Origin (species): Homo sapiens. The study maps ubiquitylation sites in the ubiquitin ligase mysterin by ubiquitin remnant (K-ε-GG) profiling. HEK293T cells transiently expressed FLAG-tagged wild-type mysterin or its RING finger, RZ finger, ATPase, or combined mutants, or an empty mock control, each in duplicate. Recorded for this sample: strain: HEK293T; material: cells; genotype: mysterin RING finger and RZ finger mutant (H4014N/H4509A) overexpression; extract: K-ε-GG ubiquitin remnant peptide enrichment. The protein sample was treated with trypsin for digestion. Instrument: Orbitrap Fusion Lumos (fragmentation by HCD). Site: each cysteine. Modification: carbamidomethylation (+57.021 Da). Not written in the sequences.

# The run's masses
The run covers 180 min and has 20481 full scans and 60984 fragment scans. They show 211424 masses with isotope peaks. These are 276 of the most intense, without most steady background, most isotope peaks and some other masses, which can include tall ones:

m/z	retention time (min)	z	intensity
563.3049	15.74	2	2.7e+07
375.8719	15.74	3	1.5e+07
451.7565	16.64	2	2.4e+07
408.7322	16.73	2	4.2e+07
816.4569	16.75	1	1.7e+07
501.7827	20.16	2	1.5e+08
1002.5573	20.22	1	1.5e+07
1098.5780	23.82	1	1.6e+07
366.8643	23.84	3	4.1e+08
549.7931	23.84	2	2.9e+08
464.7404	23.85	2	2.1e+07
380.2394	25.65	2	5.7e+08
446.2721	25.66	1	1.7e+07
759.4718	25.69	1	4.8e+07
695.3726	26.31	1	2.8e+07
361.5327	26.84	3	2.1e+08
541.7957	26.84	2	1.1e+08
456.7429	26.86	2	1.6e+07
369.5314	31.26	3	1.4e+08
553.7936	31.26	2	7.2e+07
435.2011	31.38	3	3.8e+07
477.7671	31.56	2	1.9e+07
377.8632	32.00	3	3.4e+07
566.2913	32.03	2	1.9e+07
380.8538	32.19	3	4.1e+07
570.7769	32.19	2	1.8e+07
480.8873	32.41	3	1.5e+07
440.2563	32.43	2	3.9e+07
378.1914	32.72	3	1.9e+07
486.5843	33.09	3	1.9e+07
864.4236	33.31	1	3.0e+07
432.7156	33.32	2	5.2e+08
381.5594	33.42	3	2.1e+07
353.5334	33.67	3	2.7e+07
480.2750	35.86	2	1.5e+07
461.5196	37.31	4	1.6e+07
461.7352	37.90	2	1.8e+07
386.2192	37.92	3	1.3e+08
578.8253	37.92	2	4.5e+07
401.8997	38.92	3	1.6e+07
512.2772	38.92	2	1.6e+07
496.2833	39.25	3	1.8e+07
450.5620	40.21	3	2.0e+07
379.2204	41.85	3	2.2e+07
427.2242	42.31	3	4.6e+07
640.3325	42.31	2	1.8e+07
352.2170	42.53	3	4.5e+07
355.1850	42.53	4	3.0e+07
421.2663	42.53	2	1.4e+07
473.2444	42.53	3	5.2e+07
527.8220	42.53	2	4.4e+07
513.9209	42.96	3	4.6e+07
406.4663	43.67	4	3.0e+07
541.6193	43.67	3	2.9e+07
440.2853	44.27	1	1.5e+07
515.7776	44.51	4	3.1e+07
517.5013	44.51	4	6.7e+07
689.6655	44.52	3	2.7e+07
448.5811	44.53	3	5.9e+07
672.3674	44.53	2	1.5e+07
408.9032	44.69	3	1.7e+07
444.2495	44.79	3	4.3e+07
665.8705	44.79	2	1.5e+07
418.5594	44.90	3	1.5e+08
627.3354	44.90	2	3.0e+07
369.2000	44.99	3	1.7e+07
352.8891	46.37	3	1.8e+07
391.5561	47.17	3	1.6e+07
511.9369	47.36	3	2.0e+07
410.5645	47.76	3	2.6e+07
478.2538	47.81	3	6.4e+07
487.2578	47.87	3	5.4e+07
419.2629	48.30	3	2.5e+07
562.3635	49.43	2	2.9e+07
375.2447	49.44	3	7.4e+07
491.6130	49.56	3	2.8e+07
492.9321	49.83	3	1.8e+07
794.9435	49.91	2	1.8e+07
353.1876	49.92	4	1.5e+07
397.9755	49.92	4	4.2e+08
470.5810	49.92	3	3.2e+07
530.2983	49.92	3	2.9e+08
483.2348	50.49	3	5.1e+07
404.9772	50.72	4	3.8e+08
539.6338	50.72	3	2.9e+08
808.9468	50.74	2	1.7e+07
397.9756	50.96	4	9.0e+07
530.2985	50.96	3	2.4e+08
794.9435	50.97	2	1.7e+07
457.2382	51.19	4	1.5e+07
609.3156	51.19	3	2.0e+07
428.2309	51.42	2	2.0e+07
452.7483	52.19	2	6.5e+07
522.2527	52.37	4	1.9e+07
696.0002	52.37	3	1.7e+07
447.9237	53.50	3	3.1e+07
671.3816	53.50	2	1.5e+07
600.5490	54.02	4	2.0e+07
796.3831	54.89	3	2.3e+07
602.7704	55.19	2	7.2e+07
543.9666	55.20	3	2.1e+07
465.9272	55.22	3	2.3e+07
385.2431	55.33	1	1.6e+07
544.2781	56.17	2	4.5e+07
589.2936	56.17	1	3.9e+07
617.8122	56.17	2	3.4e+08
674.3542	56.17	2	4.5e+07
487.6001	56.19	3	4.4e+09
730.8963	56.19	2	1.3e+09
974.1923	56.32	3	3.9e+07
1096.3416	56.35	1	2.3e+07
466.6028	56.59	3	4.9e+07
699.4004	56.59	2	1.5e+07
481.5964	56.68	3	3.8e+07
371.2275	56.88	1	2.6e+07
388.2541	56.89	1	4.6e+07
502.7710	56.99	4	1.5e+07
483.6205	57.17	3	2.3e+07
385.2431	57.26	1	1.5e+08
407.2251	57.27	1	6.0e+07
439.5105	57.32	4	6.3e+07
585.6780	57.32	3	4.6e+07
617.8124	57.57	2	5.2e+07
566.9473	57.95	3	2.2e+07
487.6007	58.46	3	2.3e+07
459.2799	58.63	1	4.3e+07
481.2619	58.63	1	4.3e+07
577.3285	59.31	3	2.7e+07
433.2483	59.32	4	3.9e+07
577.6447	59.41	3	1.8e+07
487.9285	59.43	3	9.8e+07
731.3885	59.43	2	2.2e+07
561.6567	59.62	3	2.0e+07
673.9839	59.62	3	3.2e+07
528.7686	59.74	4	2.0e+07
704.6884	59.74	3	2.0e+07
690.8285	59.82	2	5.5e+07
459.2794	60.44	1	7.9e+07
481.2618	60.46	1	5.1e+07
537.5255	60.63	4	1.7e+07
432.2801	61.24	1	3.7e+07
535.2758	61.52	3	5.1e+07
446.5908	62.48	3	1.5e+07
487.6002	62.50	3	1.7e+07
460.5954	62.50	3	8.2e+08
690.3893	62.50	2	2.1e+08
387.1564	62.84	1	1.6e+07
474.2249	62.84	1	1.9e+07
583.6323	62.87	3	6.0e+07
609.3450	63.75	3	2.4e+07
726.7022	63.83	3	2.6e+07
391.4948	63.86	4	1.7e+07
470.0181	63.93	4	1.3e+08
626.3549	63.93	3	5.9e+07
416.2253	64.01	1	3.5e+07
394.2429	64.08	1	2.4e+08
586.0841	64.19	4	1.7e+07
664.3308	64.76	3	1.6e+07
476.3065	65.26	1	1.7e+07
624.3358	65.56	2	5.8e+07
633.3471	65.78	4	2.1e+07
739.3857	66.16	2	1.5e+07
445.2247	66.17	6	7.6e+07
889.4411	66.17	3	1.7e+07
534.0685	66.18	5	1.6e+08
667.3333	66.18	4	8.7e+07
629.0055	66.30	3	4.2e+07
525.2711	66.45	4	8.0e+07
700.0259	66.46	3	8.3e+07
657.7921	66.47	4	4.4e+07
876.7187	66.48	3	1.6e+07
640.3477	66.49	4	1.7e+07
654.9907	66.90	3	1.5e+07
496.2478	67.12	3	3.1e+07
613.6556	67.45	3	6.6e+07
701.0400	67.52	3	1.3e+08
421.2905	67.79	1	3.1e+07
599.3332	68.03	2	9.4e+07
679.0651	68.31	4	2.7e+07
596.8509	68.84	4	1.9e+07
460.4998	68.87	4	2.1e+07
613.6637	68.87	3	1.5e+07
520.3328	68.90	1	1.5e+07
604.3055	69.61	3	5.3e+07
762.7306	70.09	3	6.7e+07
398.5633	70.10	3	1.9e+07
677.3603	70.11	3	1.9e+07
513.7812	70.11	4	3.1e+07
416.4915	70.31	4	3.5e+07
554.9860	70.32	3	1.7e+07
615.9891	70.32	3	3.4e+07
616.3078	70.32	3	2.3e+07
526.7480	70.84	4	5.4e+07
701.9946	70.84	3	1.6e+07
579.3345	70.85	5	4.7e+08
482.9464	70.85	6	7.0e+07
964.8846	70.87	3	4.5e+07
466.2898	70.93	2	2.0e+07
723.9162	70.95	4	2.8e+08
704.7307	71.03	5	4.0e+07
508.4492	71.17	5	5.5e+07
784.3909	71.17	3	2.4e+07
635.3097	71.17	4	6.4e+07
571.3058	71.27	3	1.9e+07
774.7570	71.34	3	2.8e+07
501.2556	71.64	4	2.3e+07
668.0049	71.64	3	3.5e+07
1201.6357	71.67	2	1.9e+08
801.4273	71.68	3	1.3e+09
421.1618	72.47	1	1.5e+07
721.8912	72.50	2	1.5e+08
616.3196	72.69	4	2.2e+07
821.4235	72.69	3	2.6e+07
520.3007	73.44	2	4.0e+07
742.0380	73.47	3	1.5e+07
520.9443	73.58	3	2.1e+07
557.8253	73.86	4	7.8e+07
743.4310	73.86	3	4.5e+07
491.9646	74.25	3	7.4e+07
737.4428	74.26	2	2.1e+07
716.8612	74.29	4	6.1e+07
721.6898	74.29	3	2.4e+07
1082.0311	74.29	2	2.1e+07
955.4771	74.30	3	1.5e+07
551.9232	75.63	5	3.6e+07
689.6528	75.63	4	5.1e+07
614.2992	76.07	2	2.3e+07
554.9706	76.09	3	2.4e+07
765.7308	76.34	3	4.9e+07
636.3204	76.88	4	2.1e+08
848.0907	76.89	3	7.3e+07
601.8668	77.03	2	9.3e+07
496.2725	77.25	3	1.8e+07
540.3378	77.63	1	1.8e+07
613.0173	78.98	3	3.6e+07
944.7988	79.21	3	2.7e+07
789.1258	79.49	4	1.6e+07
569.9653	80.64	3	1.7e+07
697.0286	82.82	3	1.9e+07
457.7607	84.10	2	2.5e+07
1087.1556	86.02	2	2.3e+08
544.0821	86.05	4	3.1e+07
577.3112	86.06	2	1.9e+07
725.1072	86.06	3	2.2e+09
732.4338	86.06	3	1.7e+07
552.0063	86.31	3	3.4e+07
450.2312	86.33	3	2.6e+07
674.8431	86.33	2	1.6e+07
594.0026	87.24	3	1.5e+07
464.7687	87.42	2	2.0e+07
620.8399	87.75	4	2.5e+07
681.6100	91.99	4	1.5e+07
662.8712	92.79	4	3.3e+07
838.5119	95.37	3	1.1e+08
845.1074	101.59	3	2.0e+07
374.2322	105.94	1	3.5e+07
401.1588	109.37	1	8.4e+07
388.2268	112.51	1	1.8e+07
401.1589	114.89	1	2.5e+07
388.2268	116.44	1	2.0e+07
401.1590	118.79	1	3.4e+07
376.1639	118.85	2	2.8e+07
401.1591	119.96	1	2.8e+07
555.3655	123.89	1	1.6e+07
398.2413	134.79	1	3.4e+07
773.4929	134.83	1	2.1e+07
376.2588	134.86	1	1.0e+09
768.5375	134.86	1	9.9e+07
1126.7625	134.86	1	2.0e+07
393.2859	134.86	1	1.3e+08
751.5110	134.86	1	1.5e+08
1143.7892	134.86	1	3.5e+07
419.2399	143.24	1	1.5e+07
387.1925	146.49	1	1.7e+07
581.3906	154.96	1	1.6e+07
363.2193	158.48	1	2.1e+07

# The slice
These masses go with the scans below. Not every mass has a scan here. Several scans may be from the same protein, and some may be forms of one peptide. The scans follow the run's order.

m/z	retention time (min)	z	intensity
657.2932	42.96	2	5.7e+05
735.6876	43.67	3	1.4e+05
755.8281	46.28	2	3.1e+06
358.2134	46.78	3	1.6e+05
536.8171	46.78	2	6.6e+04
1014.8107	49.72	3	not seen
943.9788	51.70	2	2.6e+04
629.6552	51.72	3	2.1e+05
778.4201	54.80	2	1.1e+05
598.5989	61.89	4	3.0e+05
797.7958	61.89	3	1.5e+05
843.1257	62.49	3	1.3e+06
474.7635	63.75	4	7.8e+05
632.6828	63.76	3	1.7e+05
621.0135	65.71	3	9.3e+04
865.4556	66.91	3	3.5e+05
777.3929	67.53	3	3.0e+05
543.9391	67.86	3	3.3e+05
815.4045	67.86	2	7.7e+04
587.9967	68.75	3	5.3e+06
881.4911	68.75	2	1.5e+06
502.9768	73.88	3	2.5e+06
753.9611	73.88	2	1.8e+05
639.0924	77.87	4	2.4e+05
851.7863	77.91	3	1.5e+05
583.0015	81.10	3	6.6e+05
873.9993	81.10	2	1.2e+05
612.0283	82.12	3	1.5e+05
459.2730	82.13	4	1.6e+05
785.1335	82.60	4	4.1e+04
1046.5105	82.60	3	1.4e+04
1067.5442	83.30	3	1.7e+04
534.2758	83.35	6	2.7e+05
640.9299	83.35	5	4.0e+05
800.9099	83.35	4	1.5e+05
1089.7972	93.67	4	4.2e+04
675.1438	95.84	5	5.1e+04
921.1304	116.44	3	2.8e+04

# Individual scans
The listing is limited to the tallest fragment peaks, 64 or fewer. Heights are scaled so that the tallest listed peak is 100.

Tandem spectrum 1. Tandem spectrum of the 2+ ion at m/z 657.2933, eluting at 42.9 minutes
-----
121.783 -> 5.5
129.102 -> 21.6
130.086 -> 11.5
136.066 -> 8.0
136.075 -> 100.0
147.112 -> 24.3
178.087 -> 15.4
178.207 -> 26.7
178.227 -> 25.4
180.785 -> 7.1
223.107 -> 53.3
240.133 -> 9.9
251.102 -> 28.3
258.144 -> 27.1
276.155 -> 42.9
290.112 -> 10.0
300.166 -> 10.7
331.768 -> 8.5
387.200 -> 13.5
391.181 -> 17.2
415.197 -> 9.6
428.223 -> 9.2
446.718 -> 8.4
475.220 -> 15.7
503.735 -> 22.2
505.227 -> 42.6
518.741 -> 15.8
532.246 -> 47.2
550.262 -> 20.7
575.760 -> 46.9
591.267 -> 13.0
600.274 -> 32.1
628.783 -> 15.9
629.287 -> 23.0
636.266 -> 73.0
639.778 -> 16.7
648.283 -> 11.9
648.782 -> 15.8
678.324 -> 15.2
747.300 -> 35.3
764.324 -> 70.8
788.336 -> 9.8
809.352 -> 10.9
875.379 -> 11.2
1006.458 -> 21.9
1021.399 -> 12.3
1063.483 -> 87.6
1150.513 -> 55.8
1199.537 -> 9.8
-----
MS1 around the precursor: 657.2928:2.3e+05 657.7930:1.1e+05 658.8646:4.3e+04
Ranking:
- YSGK(+114.04)QMNDEK (prob. 99%)
Protein: Ubiquitin-like protein NEDD8 (NEDD8, Q15843)
Explained peaks:
129.102  y1-H2O
130.086  y1-NH3
136.075  imm. Y
147.112  y1
223.107  a2
251.102  b2
258.144  y2-H2O
276.155  y2
290.112  b3-H2O
300.166  int GK(+114.04)
387.200  int SGK(+114.04)
391.181  y3
428.223  int GK(+114.04)Q
503.735  y7^2+
505.227  y4
532.246  y8^2+
550.262  b4
575.760  y9^2+
636.266  y5
648.283  parent-H2O^2+
648.782  parent-NH3^2+
678.324  b5
747.300  y6-NH3
764.324  y6
809.352  b6
1006.458  y7
1021.399  b8-NH3
1063.483  y8
1150.513  y9

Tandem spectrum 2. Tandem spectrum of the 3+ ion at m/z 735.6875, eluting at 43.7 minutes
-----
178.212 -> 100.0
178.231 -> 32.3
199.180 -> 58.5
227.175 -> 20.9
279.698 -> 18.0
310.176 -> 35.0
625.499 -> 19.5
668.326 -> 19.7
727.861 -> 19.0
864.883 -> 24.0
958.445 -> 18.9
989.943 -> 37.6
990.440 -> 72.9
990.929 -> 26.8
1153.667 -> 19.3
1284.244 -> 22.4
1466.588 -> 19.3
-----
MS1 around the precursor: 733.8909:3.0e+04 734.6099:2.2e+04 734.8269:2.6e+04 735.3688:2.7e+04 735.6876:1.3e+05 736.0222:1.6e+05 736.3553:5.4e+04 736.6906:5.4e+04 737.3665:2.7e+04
Ranking:
- LIYSGK(+114.04)QM(+15.99)NDEKTAADYK (prob. 30%)
- LIYSGKQM(+15.99)NDEK(+114.04)TAADYK (prob. 30%)
- none of these (prob. 40%)
Too few site-determining ions to place the modification firmly.
Protein: Ubiquitin-like protein NEDD8 (NEDD8, Q15843), if the peptide is right
Explained peaks (top candidate):
199.180  a2
227.175  b2
310.176  y2
668.326  y6
989.943  y16^2+
990.440  y16^2+ isotope

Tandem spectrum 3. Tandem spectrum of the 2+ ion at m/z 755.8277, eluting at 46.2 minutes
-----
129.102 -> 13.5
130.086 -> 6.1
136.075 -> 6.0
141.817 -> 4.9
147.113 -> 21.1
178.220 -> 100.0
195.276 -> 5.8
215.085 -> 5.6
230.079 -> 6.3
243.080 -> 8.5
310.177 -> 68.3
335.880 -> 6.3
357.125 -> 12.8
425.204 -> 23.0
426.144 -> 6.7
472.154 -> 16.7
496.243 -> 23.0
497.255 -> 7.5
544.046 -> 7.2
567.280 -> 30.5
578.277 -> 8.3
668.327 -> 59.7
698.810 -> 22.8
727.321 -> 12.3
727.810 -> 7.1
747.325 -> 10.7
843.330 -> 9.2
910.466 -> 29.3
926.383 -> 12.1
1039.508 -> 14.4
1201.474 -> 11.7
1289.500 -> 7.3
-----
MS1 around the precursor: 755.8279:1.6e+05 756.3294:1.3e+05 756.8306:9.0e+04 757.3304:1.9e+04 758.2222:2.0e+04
Ranking:
- (-17.03)-QMNDEK(+114.04)TAADYK (prob. 99%)
Protein: Ubiquitin-like protein NEDD8 (NEDD8, Q15843)
Explained peaks:
129.102  y1-H2O
130.086  y1-NH3
136.075  imm. Y
147.113  y1
215.085  a2
230.079  int ND
243.080  b2
310.177  y2
357.125  b3
425.204  y3
472.154  b4
496.243  y4
567.280  y5
668.327  y6
747.325  parent-NH3^2+
843.330  b6
910.466  y7
1039.508  y8
1201.474  b10

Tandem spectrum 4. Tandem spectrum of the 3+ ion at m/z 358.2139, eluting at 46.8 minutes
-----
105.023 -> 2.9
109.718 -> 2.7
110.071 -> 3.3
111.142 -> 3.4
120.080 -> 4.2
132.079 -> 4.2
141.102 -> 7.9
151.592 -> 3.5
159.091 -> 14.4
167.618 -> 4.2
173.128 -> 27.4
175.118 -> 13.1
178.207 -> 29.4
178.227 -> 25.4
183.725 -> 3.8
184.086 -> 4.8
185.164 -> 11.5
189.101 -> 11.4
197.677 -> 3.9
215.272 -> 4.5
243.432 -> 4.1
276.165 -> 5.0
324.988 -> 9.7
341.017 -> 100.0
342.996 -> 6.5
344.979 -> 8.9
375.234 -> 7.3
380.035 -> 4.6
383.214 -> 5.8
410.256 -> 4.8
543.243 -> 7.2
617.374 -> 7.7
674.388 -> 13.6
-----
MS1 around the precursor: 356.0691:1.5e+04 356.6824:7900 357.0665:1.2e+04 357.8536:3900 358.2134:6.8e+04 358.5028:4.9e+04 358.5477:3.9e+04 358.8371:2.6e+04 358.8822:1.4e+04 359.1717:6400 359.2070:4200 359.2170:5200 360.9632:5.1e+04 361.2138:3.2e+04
Ranking:
- VIWGK(+114.04)VTR (prob. 99%)
Protein: Large ribosomal subunit protein eL33 (RPL35A, P18077)
Explained peaks:
159.091  imm. W
175.118  y1
185.164  a2
276.165  y2
375.234  y3
617.374  y4
674.388  y5

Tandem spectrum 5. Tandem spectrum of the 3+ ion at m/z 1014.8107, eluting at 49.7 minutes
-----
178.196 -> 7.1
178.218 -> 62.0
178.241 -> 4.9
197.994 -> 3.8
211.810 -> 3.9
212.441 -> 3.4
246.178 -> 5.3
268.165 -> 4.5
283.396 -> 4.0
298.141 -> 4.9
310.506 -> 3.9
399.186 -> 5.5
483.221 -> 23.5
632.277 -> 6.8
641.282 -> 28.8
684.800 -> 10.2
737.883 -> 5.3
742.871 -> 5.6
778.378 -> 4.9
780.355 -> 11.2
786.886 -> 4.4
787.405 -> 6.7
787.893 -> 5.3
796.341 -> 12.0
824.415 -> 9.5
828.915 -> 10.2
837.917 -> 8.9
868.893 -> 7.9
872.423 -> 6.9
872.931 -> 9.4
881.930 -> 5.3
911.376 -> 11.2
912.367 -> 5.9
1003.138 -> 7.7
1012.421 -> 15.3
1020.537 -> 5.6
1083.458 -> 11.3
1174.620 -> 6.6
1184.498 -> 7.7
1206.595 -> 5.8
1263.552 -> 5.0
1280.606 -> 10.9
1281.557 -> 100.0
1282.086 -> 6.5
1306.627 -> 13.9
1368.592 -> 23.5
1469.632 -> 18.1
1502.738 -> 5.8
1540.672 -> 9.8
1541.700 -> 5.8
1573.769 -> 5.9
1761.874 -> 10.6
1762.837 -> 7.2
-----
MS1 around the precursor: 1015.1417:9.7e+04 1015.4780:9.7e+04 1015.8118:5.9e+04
Ranking:
- (-17.03)-QEK(+114.04)PAEKPAETPVATSPTATDSTSGDSSR (prob. 90%)
Protein: UV excision repair protein RAD23 homolog B (RAD23B, P54727)
Explained peaks:
268.165  int PVA
298.141  int PAE
399.186  int PAET
483.221  b3
632.277  y13-H2O^2+
641.282  y13^2+
684.800  y14^2+
742.871  b13-H2O^2+
780.355  b6
787.405  b14^2+
796.341  y8
828.915  b15-H2O^2+
837.917  b15^2+
868.893  y18^2+
872.423  b16-H2O^2+
872.931  b16-NH3^2+
911.376  y9
1012.421  y10
1083.458  y11
1184.498  y12
1263.552  y13-H2O
1280.606  y26^2+
1281.557  y13
1306.627  b11
1368.592  y14
1469.632  y15
1502.738  b13
1540.672  y16
1573.769  b14
1761.874  b16

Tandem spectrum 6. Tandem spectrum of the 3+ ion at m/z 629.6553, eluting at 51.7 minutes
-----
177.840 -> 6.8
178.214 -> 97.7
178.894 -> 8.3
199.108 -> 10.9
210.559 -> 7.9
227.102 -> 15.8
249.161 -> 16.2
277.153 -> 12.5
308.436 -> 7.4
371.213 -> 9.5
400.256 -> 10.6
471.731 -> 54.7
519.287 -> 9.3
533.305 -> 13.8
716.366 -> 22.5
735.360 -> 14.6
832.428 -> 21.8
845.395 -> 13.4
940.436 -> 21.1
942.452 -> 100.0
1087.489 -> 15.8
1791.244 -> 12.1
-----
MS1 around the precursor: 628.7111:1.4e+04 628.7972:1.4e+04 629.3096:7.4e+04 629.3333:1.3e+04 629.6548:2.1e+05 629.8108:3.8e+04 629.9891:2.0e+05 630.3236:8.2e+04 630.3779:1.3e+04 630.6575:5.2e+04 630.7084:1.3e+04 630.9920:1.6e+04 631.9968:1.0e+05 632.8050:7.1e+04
Ranking:
- YLK(+114.04)SEPIPESNDGPVK (prob. 99%)
Protein: Protein disulfide-isomerase A3 (PDIA3, P30101)
Explained peaks:
199.108  int EP-CO
227.102  int EP
249.161  a2
277.153  b2
400.256  y4
471.731  y9^2+
519.287  b3
716.366  y7
735.360  b5
832.428  b6
845.395  y8
942.452  y9

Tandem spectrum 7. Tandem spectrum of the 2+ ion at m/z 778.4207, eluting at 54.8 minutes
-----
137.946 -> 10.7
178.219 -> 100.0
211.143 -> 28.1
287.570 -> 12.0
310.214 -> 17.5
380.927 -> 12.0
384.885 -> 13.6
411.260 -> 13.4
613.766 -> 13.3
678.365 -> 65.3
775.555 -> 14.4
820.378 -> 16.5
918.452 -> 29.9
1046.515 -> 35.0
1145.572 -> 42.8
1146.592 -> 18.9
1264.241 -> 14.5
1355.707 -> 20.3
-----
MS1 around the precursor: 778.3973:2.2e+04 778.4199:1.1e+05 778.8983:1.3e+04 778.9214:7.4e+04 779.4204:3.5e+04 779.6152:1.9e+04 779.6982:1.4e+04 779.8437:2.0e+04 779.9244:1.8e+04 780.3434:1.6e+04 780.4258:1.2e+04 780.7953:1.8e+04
Ranking:
- SLPLVQVDEK(+114.04)GEK (prob. 65%)
- SLPLVQVDEKGEK(+114.04) (prob. 25%)
Too few site-determining ions to place the modification firmly.
Protein: La-related protein 4B (LARP4B, Q92615)
Explained peaks (top candidate):
211.143  int LP
310.214  int PLV
411.260  b4
678.365  y11^2+
918.452  y7
1046.515  y8
1145.572  y9
1355.707  y11

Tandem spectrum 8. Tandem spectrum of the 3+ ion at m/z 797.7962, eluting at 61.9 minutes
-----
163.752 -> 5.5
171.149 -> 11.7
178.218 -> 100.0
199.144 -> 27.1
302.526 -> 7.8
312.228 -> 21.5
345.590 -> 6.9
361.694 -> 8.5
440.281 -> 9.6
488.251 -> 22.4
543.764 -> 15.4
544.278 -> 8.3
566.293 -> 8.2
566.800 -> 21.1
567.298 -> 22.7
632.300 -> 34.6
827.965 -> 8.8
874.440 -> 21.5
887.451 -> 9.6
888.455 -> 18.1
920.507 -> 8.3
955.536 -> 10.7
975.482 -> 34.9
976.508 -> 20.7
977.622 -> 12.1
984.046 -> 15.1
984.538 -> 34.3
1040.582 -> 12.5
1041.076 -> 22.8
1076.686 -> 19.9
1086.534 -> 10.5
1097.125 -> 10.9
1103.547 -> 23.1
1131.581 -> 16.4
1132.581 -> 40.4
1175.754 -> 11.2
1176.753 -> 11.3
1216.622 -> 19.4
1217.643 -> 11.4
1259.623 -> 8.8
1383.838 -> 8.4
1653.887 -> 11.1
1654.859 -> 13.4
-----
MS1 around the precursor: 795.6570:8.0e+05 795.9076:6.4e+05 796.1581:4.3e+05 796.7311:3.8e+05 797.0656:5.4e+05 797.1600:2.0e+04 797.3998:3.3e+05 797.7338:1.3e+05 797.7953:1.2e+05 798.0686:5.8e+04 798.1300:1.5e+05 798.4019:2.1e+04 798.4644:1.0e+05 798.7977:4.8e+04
Ranking:
- VVIIGAGKPAAVVLQTK(+114.04)GSPESR (prob. 99%)
Protein: Neutral alpha-glucosidase AB (GANAB, Q14697)
Explained peaks:
171.149  a2
199.144  b2
312.228  b3
488.251  y4
543.764  y9-NH3^2+
632.300  y6
874.440  y7
955.536  y18^2+
975.482  y8
977.622  b11
984.046  y19^2+
1040.582  y20^2+
1041.076  y20^2+ isotope
1076.686  b12
1086.534  y9-NH3
1097.125  y21^2+
1103.547  y9
1175.754  b13
1176.753  b13 isotope
1216.622  y10
1653.887  y15

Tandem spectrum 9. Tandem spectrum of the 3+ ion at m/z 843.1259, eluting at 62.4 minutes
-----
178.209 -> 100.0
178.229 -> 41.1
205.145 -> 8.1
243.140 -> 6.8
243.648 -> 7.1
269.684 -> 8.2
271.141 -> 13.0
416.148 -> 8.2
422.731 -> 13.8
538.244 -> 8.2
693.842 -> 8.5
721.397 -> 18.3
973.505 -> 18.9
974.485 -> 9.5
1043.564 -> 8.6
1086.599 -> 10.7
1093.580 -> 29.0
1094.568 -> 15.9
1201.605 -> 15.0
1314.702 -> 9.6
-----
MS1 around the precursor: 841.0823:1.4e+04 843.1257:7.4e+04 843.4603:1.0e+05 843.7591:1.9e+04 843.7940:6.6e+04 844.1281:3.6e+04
Ranking:
- VK(+114.04)TLTGKEIEIDIEPTDKVER (prob. 80%)
- VKTLTGK(+114.04)EIEIDIEPTDKVER (prob. 10%)
Too few site-determining ions to place the modification firmly.
Protein: Ubiquitin-like protein NEDD8 (NEDD8, Q15843)
Explained peaks (top candidate):
422.731  y7^2+
721.397  b12^2+
973.505  y8
1086.599  y9
1093.580  y19^2+
1201.605  y10
1314.702  y11

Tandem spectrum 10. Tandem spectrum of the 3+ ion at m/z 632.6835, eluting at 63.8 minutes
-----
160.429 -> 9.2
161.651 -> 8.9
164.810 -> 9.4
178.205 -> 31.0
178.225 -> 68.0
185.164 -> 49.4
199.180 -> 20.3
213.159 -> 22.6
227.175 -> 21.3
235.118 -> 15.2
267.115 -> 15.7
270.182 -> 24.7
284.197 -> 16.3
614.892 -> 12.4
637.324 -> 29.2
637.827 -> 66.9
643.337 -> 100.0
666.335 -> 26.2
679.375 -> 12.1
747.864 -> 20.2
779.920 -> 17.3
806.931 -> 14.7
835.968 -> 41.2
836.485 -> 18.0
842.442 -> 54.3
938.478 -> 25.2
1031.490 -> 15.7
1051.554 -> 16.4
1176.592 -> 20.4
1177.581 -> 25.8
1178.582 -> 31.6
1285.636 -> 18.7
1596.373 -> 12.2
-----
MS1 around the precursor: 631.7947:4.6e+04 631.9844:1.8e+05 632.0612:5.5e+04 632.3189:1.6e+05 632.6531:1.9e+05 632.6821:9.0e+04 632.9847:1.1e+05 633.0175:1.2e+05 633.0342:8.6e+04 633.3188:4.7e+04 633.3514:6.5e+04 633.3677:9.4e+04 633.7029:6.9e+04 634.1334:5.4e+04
Ranking:
- LVAIVDPHIK(+114.04)VDSGYR (prob. 90%)
Protein: Neutral alpha-glucosidase AB (GANAB, Q14697)
Explained peaks:
185.164  a2
213.159  b2
284.197  b3
643.337  y10^2+
806.931  y13^2+
842.442  y14^2+
938.478  y7
1051.554  y8

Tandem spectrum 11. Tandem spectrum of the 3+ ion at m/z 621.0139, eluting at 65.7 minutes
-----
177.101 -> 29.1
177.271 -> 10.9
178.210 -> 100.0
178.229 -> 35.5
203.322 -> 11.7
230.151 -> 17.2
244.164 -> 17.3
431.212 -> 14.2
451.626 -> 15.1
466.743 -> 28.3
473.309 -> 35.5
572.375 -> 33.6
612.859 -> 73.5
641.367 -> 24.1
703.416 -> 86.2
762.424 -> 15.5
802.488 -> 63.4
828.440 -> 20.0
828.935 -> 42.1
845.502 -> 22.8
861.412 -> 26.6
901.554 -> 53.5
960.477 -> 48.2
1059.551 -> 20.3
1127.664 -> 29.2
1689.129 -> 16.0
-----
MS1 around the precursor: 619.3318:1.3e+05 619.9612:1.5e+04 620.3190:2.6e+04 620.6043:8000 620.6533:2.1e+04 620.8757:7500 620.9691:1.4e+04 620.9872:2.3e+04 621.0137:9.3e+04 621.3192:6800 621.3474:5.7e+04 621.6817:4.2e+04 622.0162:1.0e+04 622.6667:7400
Ranking:
- IDEK(+114.04)NFVVVMVTKPK (prob. 99%)
Protein: UV excision repair protein RAD23 homolog B (RAD23B, P54727)
Explained peaks:
230.151  int TK
244.164  y2
431.212  b6^2+
473.309  y4
572.375  y5
703.416  y6
802.488  y7
861.412  b6
901.554  y8
960.477  b7
1059.551  b8

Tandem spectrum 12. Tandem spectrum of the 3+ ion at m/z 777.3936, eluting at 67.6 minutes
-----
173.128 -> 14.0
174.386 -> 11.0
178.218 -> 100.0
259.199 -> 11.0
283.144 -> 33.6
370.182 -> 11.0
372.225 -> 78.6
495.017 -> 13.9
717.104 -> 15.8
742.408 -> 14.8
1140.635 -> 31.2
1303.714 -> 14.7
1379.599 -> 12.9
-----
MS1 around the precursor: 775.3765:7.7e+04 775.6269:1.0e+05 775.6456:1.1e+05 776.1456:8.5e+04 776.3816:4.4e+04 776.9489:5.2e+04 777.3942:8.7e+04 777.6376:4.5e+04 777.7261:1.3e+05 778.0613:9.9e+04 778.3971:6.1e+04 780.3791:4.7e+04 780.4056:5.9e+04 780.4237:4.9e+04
Ranking:
- FYQASTSELYGK(+114.04)VQEIPQK (prob. 60%)
- none of these (prob. 40%)
Protein: GDP-mannose 4,6 dehydratase (GMDS, O60547), if the peptide is right
Explained peaks:
283.144  a2
372.225  y3
742.408  y6
1140.635  y9
1303.714  y10

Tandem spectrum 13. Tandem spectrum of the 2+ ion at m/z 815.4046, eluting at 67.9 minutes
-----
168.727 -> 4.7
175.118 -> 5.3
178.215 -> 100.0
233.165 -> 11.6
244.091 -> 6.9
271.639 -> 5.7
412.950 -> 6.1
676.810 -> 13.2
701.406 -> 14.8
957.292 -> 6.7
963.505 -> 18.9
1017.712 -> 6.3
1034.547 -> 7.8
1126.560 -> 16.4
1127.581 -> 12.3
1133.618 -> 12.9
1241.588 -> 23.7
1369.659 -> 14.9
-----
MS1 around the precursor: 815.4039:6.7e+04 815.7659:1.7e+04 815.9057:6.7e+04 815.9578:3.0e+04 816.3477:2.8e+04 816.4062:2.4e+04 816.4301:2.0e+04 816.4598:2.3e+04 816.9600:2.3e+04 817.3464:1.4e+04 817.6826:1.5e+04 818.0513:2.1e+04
Ranking:
- FLQDYFDGNLK(+114.04)R (prob. 99%)
Protein: Protein disulfide-isomerase A3 (PDIA3, P30101)
Explained peaks:
175.118  y1
233.165  a2
244.091  int QD
676.810  y10-NH3^2+
701.406  y5
963.505  y7
1126.560  y8
1241.588  y9
1369.659  y10

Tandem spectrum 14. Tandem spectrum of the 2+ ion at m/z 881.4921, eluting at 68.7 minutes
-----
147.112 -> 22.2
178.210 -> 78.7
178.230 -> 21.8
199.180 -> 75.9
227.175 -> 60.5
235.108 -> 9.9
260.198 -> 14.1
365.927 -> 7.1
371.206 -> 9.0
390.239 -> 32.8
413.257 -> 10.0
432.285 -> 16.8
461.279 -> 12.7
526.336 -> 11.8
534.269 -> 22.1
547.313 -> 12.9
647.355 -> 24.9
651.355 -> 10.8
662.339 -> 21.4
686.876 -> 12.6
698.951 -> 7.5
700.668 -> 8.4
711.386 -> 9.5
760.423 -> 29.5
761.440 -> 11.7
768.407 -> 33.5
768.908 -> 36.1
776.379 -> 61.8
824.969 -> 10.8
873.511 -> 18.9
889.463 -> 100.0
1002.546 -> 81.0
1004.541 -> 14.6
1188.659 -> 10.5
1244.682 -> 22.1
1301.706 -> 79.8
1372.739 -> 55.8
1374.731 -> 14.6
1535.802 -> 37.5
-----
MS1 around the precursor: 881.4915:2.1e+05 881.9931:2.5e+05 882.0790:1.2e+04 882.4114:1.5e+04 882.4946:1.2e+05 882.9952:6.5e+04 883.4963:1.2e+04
Ranking:
- LIYAGK(+114.04)ILNDDTALK (prob. 99%)
Protein: UV excision repair protein RAD23 homolog B (RAD23B, P54727)
Explained peaks:
147.112  y1
199.180  a2
227.175  b2
235.108  int YA
260.198  y2
371.206  int AGK(+114.04)
390.239  b3
432.285  y4
461.279  b4
526.336  int GK(+114.04)IL
534.269  int YAGK(+114.04)
547.313  y5
651.355  y11^2+
662.339  y6
686.876  y12^2+
760.423  b6
768.407  y13^2+
768.908  y13^2+ isotope
776.379  y7
873.511  b7
889.463  y8
1002.546  y9
1244.682  y10
1301.706  y11
1372.739  y12
1535.802  y13

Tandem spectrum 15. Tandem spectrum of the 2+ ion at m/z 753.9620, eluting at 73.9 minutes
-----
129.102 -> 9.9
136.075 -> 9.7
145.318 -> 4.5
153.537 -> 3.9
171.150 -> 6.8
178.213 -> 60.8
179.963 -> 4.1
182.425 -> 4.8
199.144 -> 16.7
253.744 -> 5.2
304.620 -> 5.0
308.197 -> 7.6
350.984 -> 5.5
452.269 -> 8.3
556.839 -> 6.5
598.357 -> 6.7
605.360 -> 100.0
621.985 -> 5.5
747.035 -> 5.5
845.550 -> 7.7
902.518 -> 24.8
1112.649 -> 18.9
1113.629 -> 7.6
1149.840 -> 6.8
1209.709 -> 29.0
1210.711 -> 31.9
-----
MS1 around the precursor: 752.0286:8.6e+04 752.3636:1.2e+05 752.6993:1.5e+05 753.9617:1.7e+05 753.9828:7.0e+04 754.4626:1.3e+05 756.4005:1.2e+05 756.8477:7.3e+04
Ranking:
- VVVPPLPGK(+114.04)AFLR (prob. 90%)
Protein: Sorting nexin-3 (SNX3, O60493)
Explained peaks:
171.150  a2
199.144  b2
308.197  int PPL
556.839  y9^2+
605.360  y10^2+
902.518  y7
1112.649  y9
1209.709  y10
1210.711  y10 isotope

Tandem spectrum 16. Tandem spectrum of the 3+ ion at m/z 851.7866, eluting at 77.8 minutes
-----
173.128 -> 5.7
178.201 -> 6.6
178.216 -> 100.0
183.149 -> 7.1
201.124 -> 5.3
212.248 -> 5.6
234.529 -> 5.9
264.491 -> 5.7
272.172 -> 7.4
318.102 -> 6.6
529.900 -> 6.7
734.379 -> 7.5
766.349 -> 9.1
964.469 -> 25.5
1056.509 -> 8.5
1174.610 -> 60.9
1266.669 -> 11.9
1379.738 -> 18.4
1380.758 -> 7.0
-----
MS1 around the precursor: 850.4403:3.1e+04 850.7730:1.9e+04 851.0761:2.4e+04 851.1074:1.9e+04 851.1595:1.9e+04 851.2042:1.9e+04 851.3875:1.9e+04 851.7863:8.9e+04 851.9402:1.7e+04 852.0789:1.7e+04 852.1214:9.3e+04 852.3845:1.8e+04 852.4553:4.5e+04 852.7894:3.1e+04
Ranking:
- VTGNFK(+114.04)HASPILPITEFSDIPR (prob. 90%)
Protein: Lamina-associated polypeptide 2, isoforms beta/gamma (TMPO, P42167)
Explained peaks:
173.128  a2
201.124  b2
272.172  y2
734.379  y6
964.469  y8
1056.509  b9
1174.610  y10
1266.669  b11
1379.738  b12

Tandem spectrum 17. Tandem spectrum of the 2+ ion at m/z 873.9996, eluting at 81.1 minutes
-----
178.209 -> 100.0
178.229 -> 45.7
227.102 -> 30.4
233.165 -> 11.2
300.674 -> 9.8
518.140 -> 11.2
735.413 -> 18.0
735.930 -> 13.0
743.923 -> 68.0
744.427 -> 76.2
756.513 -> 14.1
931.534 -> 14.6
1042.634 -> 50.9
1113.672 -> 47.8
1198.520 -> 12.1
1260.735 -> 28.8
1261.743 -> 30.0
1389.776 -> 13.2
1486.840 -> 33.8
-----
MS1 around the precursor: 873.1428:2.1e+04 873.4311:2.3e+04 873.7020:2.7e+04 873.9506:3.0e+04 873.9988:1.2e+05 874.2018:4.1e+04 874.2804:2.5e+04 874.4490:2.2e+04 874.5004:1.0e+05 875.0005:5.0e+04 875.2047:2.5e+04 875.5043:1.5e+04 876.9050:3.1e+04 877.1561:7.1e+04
Ranking:
- FLPEFAGTQLK(+114.04)ILR (prob. 90%)
Protein: DNA-(apurinic or apyrimidinic site) endonuclease 2 (APEX2, Q9UBZ4)
Explained peaks:
227.102  int PE
233.165  a2
735.413  y12-NH3^2+
743.923  y12^2+
744.427  y12^2+ isotope
756.513  y5
1042.634  y8
1113.672  y9
1260.735  y10
1261.743  y10 isotope
1389.776  y11
1486.840  y12

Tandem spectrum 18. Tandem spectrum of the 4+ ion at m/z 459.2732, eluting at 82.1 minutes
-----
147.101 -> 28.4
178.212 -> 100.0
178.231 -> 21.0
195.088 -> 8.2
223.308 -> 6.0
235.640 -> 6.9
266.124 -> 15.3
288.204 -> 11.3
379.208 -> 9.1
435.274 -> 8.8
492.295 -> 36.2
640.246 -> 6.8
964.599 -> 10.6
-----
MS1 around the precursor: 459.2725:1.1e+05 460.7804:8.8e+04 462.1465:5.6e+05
Ranking:
- GHALLILRPEELGFLR (prob. 90%)
Protein: ATP-dependent RNA helicase DDX18 (DDX18, Q9NVP1)
Explained peaks:
195.088  b2
266.124  b3
288.204  y2
379.208  b4
435.274  y3
492.295  b5

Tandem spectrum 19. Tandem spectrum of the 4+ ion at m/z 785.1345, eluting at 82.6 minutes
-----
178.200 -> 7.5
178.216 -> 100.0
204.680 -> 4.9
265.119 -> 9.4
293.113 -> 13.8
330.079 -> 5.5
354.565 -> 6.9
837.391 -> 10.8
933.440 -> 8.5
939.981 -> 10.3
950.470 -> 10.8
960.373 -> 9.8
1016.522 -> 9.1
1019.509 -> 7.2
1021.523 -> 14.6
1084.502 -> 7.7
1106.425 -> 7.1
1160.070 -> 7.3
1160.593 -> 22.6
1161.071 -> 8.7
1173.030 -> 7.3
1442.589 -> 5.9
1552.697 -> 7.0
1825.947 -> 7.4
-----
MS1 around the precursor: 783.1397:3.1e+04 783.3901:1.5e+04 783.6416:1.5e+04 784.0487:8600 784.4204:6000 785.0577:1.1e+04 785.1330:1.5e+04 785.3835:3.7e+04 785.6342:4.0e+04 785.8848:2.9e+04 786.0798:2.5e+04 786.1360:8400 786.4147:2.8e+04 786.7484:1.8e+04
Ranking:
- YEVDQALNYFQNVHQQPLLDMK(+114.04)SSR (prob. 90%)
Protein: Kelch-like protein 15 (KLHL15, Q96M94)
Explained peaks:
265.119  a2
293.113  b2
837.391  y6
933.440  b8
950.470  y7
1021.523  y16^2+
1160.070  y18^2+
1160.593  y9

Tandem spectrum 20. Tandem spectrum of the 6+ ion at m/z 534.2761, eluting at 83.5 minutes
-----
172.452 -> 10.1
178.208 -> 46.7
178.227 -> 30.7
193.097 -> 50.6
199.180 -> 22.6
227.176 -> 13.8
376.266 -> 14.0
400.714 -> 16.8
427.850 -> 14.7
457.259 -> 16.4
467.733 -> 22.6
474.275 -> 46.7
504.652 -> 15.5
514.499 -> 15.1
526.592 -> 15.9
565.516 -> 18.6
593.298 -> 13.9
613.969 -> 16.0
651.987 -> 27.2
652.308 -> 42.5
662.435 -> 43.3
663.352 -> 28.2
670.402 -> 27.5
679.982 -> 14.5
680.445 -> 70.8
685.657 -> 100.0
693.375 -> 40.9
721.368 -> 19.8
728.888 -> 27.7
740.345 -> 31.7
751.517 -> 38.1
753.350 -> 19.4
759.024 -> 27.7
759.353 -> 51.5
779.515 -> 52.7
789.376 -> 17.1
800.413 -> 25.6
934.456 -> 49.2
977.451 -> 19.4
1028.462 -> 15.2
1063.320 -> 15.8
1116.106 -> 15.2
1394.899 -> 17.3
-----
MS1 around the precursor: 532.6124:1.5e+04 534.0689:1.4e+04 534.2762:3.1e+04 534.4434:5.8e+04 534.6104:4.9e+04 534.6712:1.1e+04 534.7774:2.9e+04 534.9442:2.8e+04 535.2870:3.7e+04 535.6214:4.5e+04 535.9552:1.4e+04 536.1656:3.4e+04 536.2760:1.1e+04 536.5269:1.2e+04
Ranking:
- IIRPLSVFGYTDNFHGGHFEIHFNQVR (prob. 90%)
Protein: Acyl-CoA dehydrogenase family member 11 (ACAD11, Q709F0)
Explained peaks:
199.180  a2
227.176  b2
400.714  y6^2+
457.259  y7^2+
526.592  y13^3+
651.987  y16^3+
662.435  b6-H2O
663.352  y5
680.445  b6
685.657  y17^3+
751.517  a7
759.024  y19^3+
759.353  y19^3+ isotope
779.515  b7
789.376  y13^2+
800.413  y6
977.451  y16^2+

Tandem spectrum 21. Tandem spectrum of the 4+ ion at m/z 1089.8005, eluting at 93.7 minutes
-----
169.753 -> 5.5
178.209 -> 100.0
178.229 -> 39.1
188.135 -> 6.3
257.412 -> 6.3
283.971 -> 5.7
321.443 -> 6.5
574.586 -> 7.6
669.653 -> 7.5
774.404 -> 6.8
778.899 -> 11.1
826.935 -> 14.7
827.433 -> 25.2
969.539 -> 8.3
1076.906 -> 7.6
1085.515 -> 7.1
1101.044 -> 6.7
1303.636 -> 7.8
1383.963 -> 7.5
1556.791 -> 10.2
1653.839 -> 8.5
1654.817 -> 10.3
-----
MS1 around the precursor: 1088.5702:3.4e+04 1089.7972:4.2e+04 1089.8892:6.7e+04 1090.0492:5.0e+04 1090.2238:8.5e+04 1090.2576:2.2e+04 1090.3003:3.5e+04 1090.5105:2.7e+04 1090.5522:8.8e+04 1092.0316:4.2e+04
Ranking: unassigned

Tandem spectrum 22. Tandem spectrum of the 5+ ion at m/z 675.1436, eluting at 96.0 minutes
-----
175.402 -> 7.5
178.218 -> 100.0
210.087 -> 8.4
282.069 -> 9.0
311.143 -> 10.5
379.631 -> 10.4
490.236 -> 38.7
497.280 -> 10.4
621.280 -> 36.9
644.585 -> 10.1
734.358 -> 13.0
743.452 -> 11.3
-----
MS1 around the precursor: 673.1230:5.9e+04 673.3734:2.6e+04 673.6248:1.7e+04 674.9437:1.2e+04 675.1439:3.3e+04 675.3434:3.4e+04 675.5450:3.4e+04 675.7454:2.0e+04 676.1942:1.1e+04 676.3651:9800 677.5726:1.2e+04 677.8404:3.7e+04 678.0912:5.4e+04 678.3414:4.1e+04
Ranking:
- ELAMQTFGVLKELMTHHVHTYGLIMGGSNR selected as M+1 (prob. 60%)
- none of these (prob. 40%)
Protein: ATP-dependent RNA helicase DDX18 (DDX18, Q9NVP1), if the peptide is right
Explained peaks:
311.143  y6^2+
490.236  y5
621.280  y6
734.358  y7

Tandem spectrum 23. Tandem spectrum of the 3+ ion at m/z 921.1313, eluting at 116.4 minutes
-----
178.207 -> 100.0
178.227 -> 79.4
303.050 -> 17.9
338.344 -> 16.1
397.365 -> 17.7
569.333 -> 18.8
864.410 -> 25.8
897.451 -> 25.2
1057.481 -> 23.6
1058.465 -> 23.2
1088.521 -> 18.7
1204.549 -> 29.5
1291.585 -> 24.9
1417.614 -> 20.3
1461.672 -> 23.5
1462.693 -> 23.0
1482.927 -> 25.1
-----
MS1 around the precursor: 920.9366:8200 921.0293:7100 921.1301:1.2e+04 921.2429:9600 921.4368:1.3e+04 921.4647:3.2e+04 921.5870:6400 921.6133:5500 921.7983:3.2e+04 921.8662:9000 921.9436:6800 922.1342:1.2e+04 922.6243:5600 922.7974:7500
Ranking:
- ISIPM(+15.99)CLSLGLVGLSFCGADVGGFFK (prob. 60%)
- none of these (prob. 40%)
Protein: Neutral alpha-glucosidase AB (GANAB, Q14697), if the peptide is right
Explained peaks:
897.451  y9
1057.481  y10
1204.549  y11
1291.585  y12

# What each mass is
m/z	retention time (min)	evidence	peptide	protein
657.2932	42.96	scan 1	YSGK(+114.04)QMNDEK	NEDD8
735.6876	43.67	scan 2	LIYSGK(+114.04)QM(+15.99)NDEKTAADYK (only a guess)	NEDD8, if the peptide is right
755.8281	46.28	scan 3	(-17.03)-QMNDEK(+114.04)TAADYK	NEDD8
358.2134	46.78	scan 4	VIWGK(+114.04)VTR	RPL35A
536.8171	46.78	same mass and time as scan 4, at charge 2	VIWGK(+114.04)VTR	RPL35A
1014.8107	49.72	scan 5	(-17.03)-QEK(+114.04)PAEKPAETPVATSPTATDSTSGDSSR	RAD23B
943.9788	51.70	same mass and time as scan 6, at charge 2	YLK(+114.04)SEPIPESNDGPVK	PDIA3
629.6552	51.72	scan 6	YLK(+114.04)SEPIPESNDGPVK	PDIA3
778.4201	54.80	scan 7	SLPLVQVDEK(+114.04)GEK (site uncertain)	LARP4B
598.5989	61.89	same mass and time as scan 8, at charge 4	VVIIGAGKPAAVVLQTK(+114.04)GSPESR	GANAB
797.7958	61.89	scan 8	VVIIGAGKPAAVVLQTK(+114.04)GSPESR	GANAB
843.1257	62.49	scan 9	VK(+114.04)TLTGKEIEIDIEPTDKVER (site uncertain)	NEDD8
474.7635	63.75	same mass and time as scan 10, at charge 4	LVAIVDPHIK(+114.04)VDSGYR	GANAB
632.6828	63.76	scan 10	LVAIVDPHIK(+114.04)VDSGYR	GANAB
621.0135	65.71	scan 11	IDEK(+114.04)NFVVVMVTKPK	RAD23B
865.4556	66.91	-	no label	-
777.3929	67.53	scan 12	FYQASTSELYGK(+114.04)VQEIPQK (uncertain)	GMDS, if the peptide is right
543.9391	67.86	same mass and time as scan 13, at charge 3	FLQDYFDGNLK(+114.04)R	PDIA3
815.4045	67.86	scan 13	FLQDYFDGNLK(+114.04)R	PDIA3
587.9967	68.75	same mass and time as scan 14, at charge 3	LIYAGK(+114.04)ILNDDTALK	RAD23B
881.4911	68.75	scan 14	LIYAGK(+114.04)ILNDDTALK	RAD23B
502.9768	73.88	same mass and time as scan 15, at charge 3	VVVPPLPGK(+114.04)AFLR	SNX3
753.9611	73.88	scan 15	VVVPPLPGK(+114.04)AFLR	SNX3
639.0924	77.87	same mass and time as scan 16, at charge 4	VTGNFK(+114.04)HASPILPITEFSDIPR	TMPO
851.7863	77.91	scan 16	VTGNFK(+114.04)HASPILPITEFSDIPR	TMPO
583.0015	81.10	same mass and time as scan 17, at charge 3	FLPEFAGTQLK(+114.04)ILR	APEX2
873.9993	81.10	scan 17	FLPEFAGTQLK(+114.04)ILR	APEX2
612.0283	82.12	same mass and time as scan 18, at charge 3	GHALLILRPEELGFLR	DDX18
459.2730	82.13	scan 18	GHALLILRPEELGFLR	DDX18
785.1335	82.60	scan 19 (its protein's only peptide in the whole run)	YEVDQALNYFQNVHQQPLLDMK(+114.04)SSR	KLHL15 (rests on one peptide)
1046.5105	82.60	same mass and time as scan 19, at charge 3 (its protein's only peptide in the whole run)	YEVDQALNYFQNVHQQPLLDMK(+114.04)SSR	KLHL15 (rests on one peptide)
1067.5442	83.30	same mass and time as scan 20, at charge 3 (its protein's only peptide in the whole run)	IIRPLSVFGYTDNFHGGHFEIHFNQVR	ACAD11 (rests on one peptide)
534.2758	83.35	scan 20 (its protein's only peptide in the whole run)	IIRPLSVFGYTDNFHGGHFEIHFNQVR	ACAD11 (rests on one peptide)
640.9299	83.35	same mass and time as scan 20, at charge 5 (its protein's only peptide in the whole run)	IIRPLSVFGYTDNFHGGHFEIHFNQVR	ACAD11 (rests on one peptide)
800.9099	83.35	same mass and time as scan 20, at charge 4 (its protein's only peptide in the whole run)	IIRPLSVFGYTDNFHGGHFEIHFNQVR	ACAD11 (rests on one peptide)
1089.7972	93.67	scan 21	no label	-
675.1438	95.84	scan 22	ELAMQTFGVLKELMTHHVHTYGLIMGGSNR selected as M+1 (uncertain)	DDX18, if the peptide is right
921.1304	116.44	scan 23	ISIPM(+15.99)CLSLGLVGLSFCGADVGGFFK (uncertain)	GANAB, if the peptide is right

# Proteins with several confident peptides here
- Scans 1, 3 and 9: 3 peptides of Ubiquitin-like protein NEDD8 (NEDD8, Q15843). These scans cover residues 5-25 and 45-60 of its 81 residues. Scan 2 may belong here too.
- Scans 5, 11 and 14: 3 peptides of UV excision repair protein RAD23 homolog B (RAD23B, P54727). These scans cover residues 46-60, 64-78 and 145-173 of its 409 residues.
- Scans 6 and 13: 2 peptides of Protein disulfide-isomerase A3 (PDIA3, P30101). These scans cover residues 352-379 of its 505 residues.
- Scans 8 and 10: 2 peptides of Neutral alpha-glucosidase AB (GANAB, Q14697). These scans cover residues 463-478 and 892-914 of its 944 residues. Scan 23 may belong here too.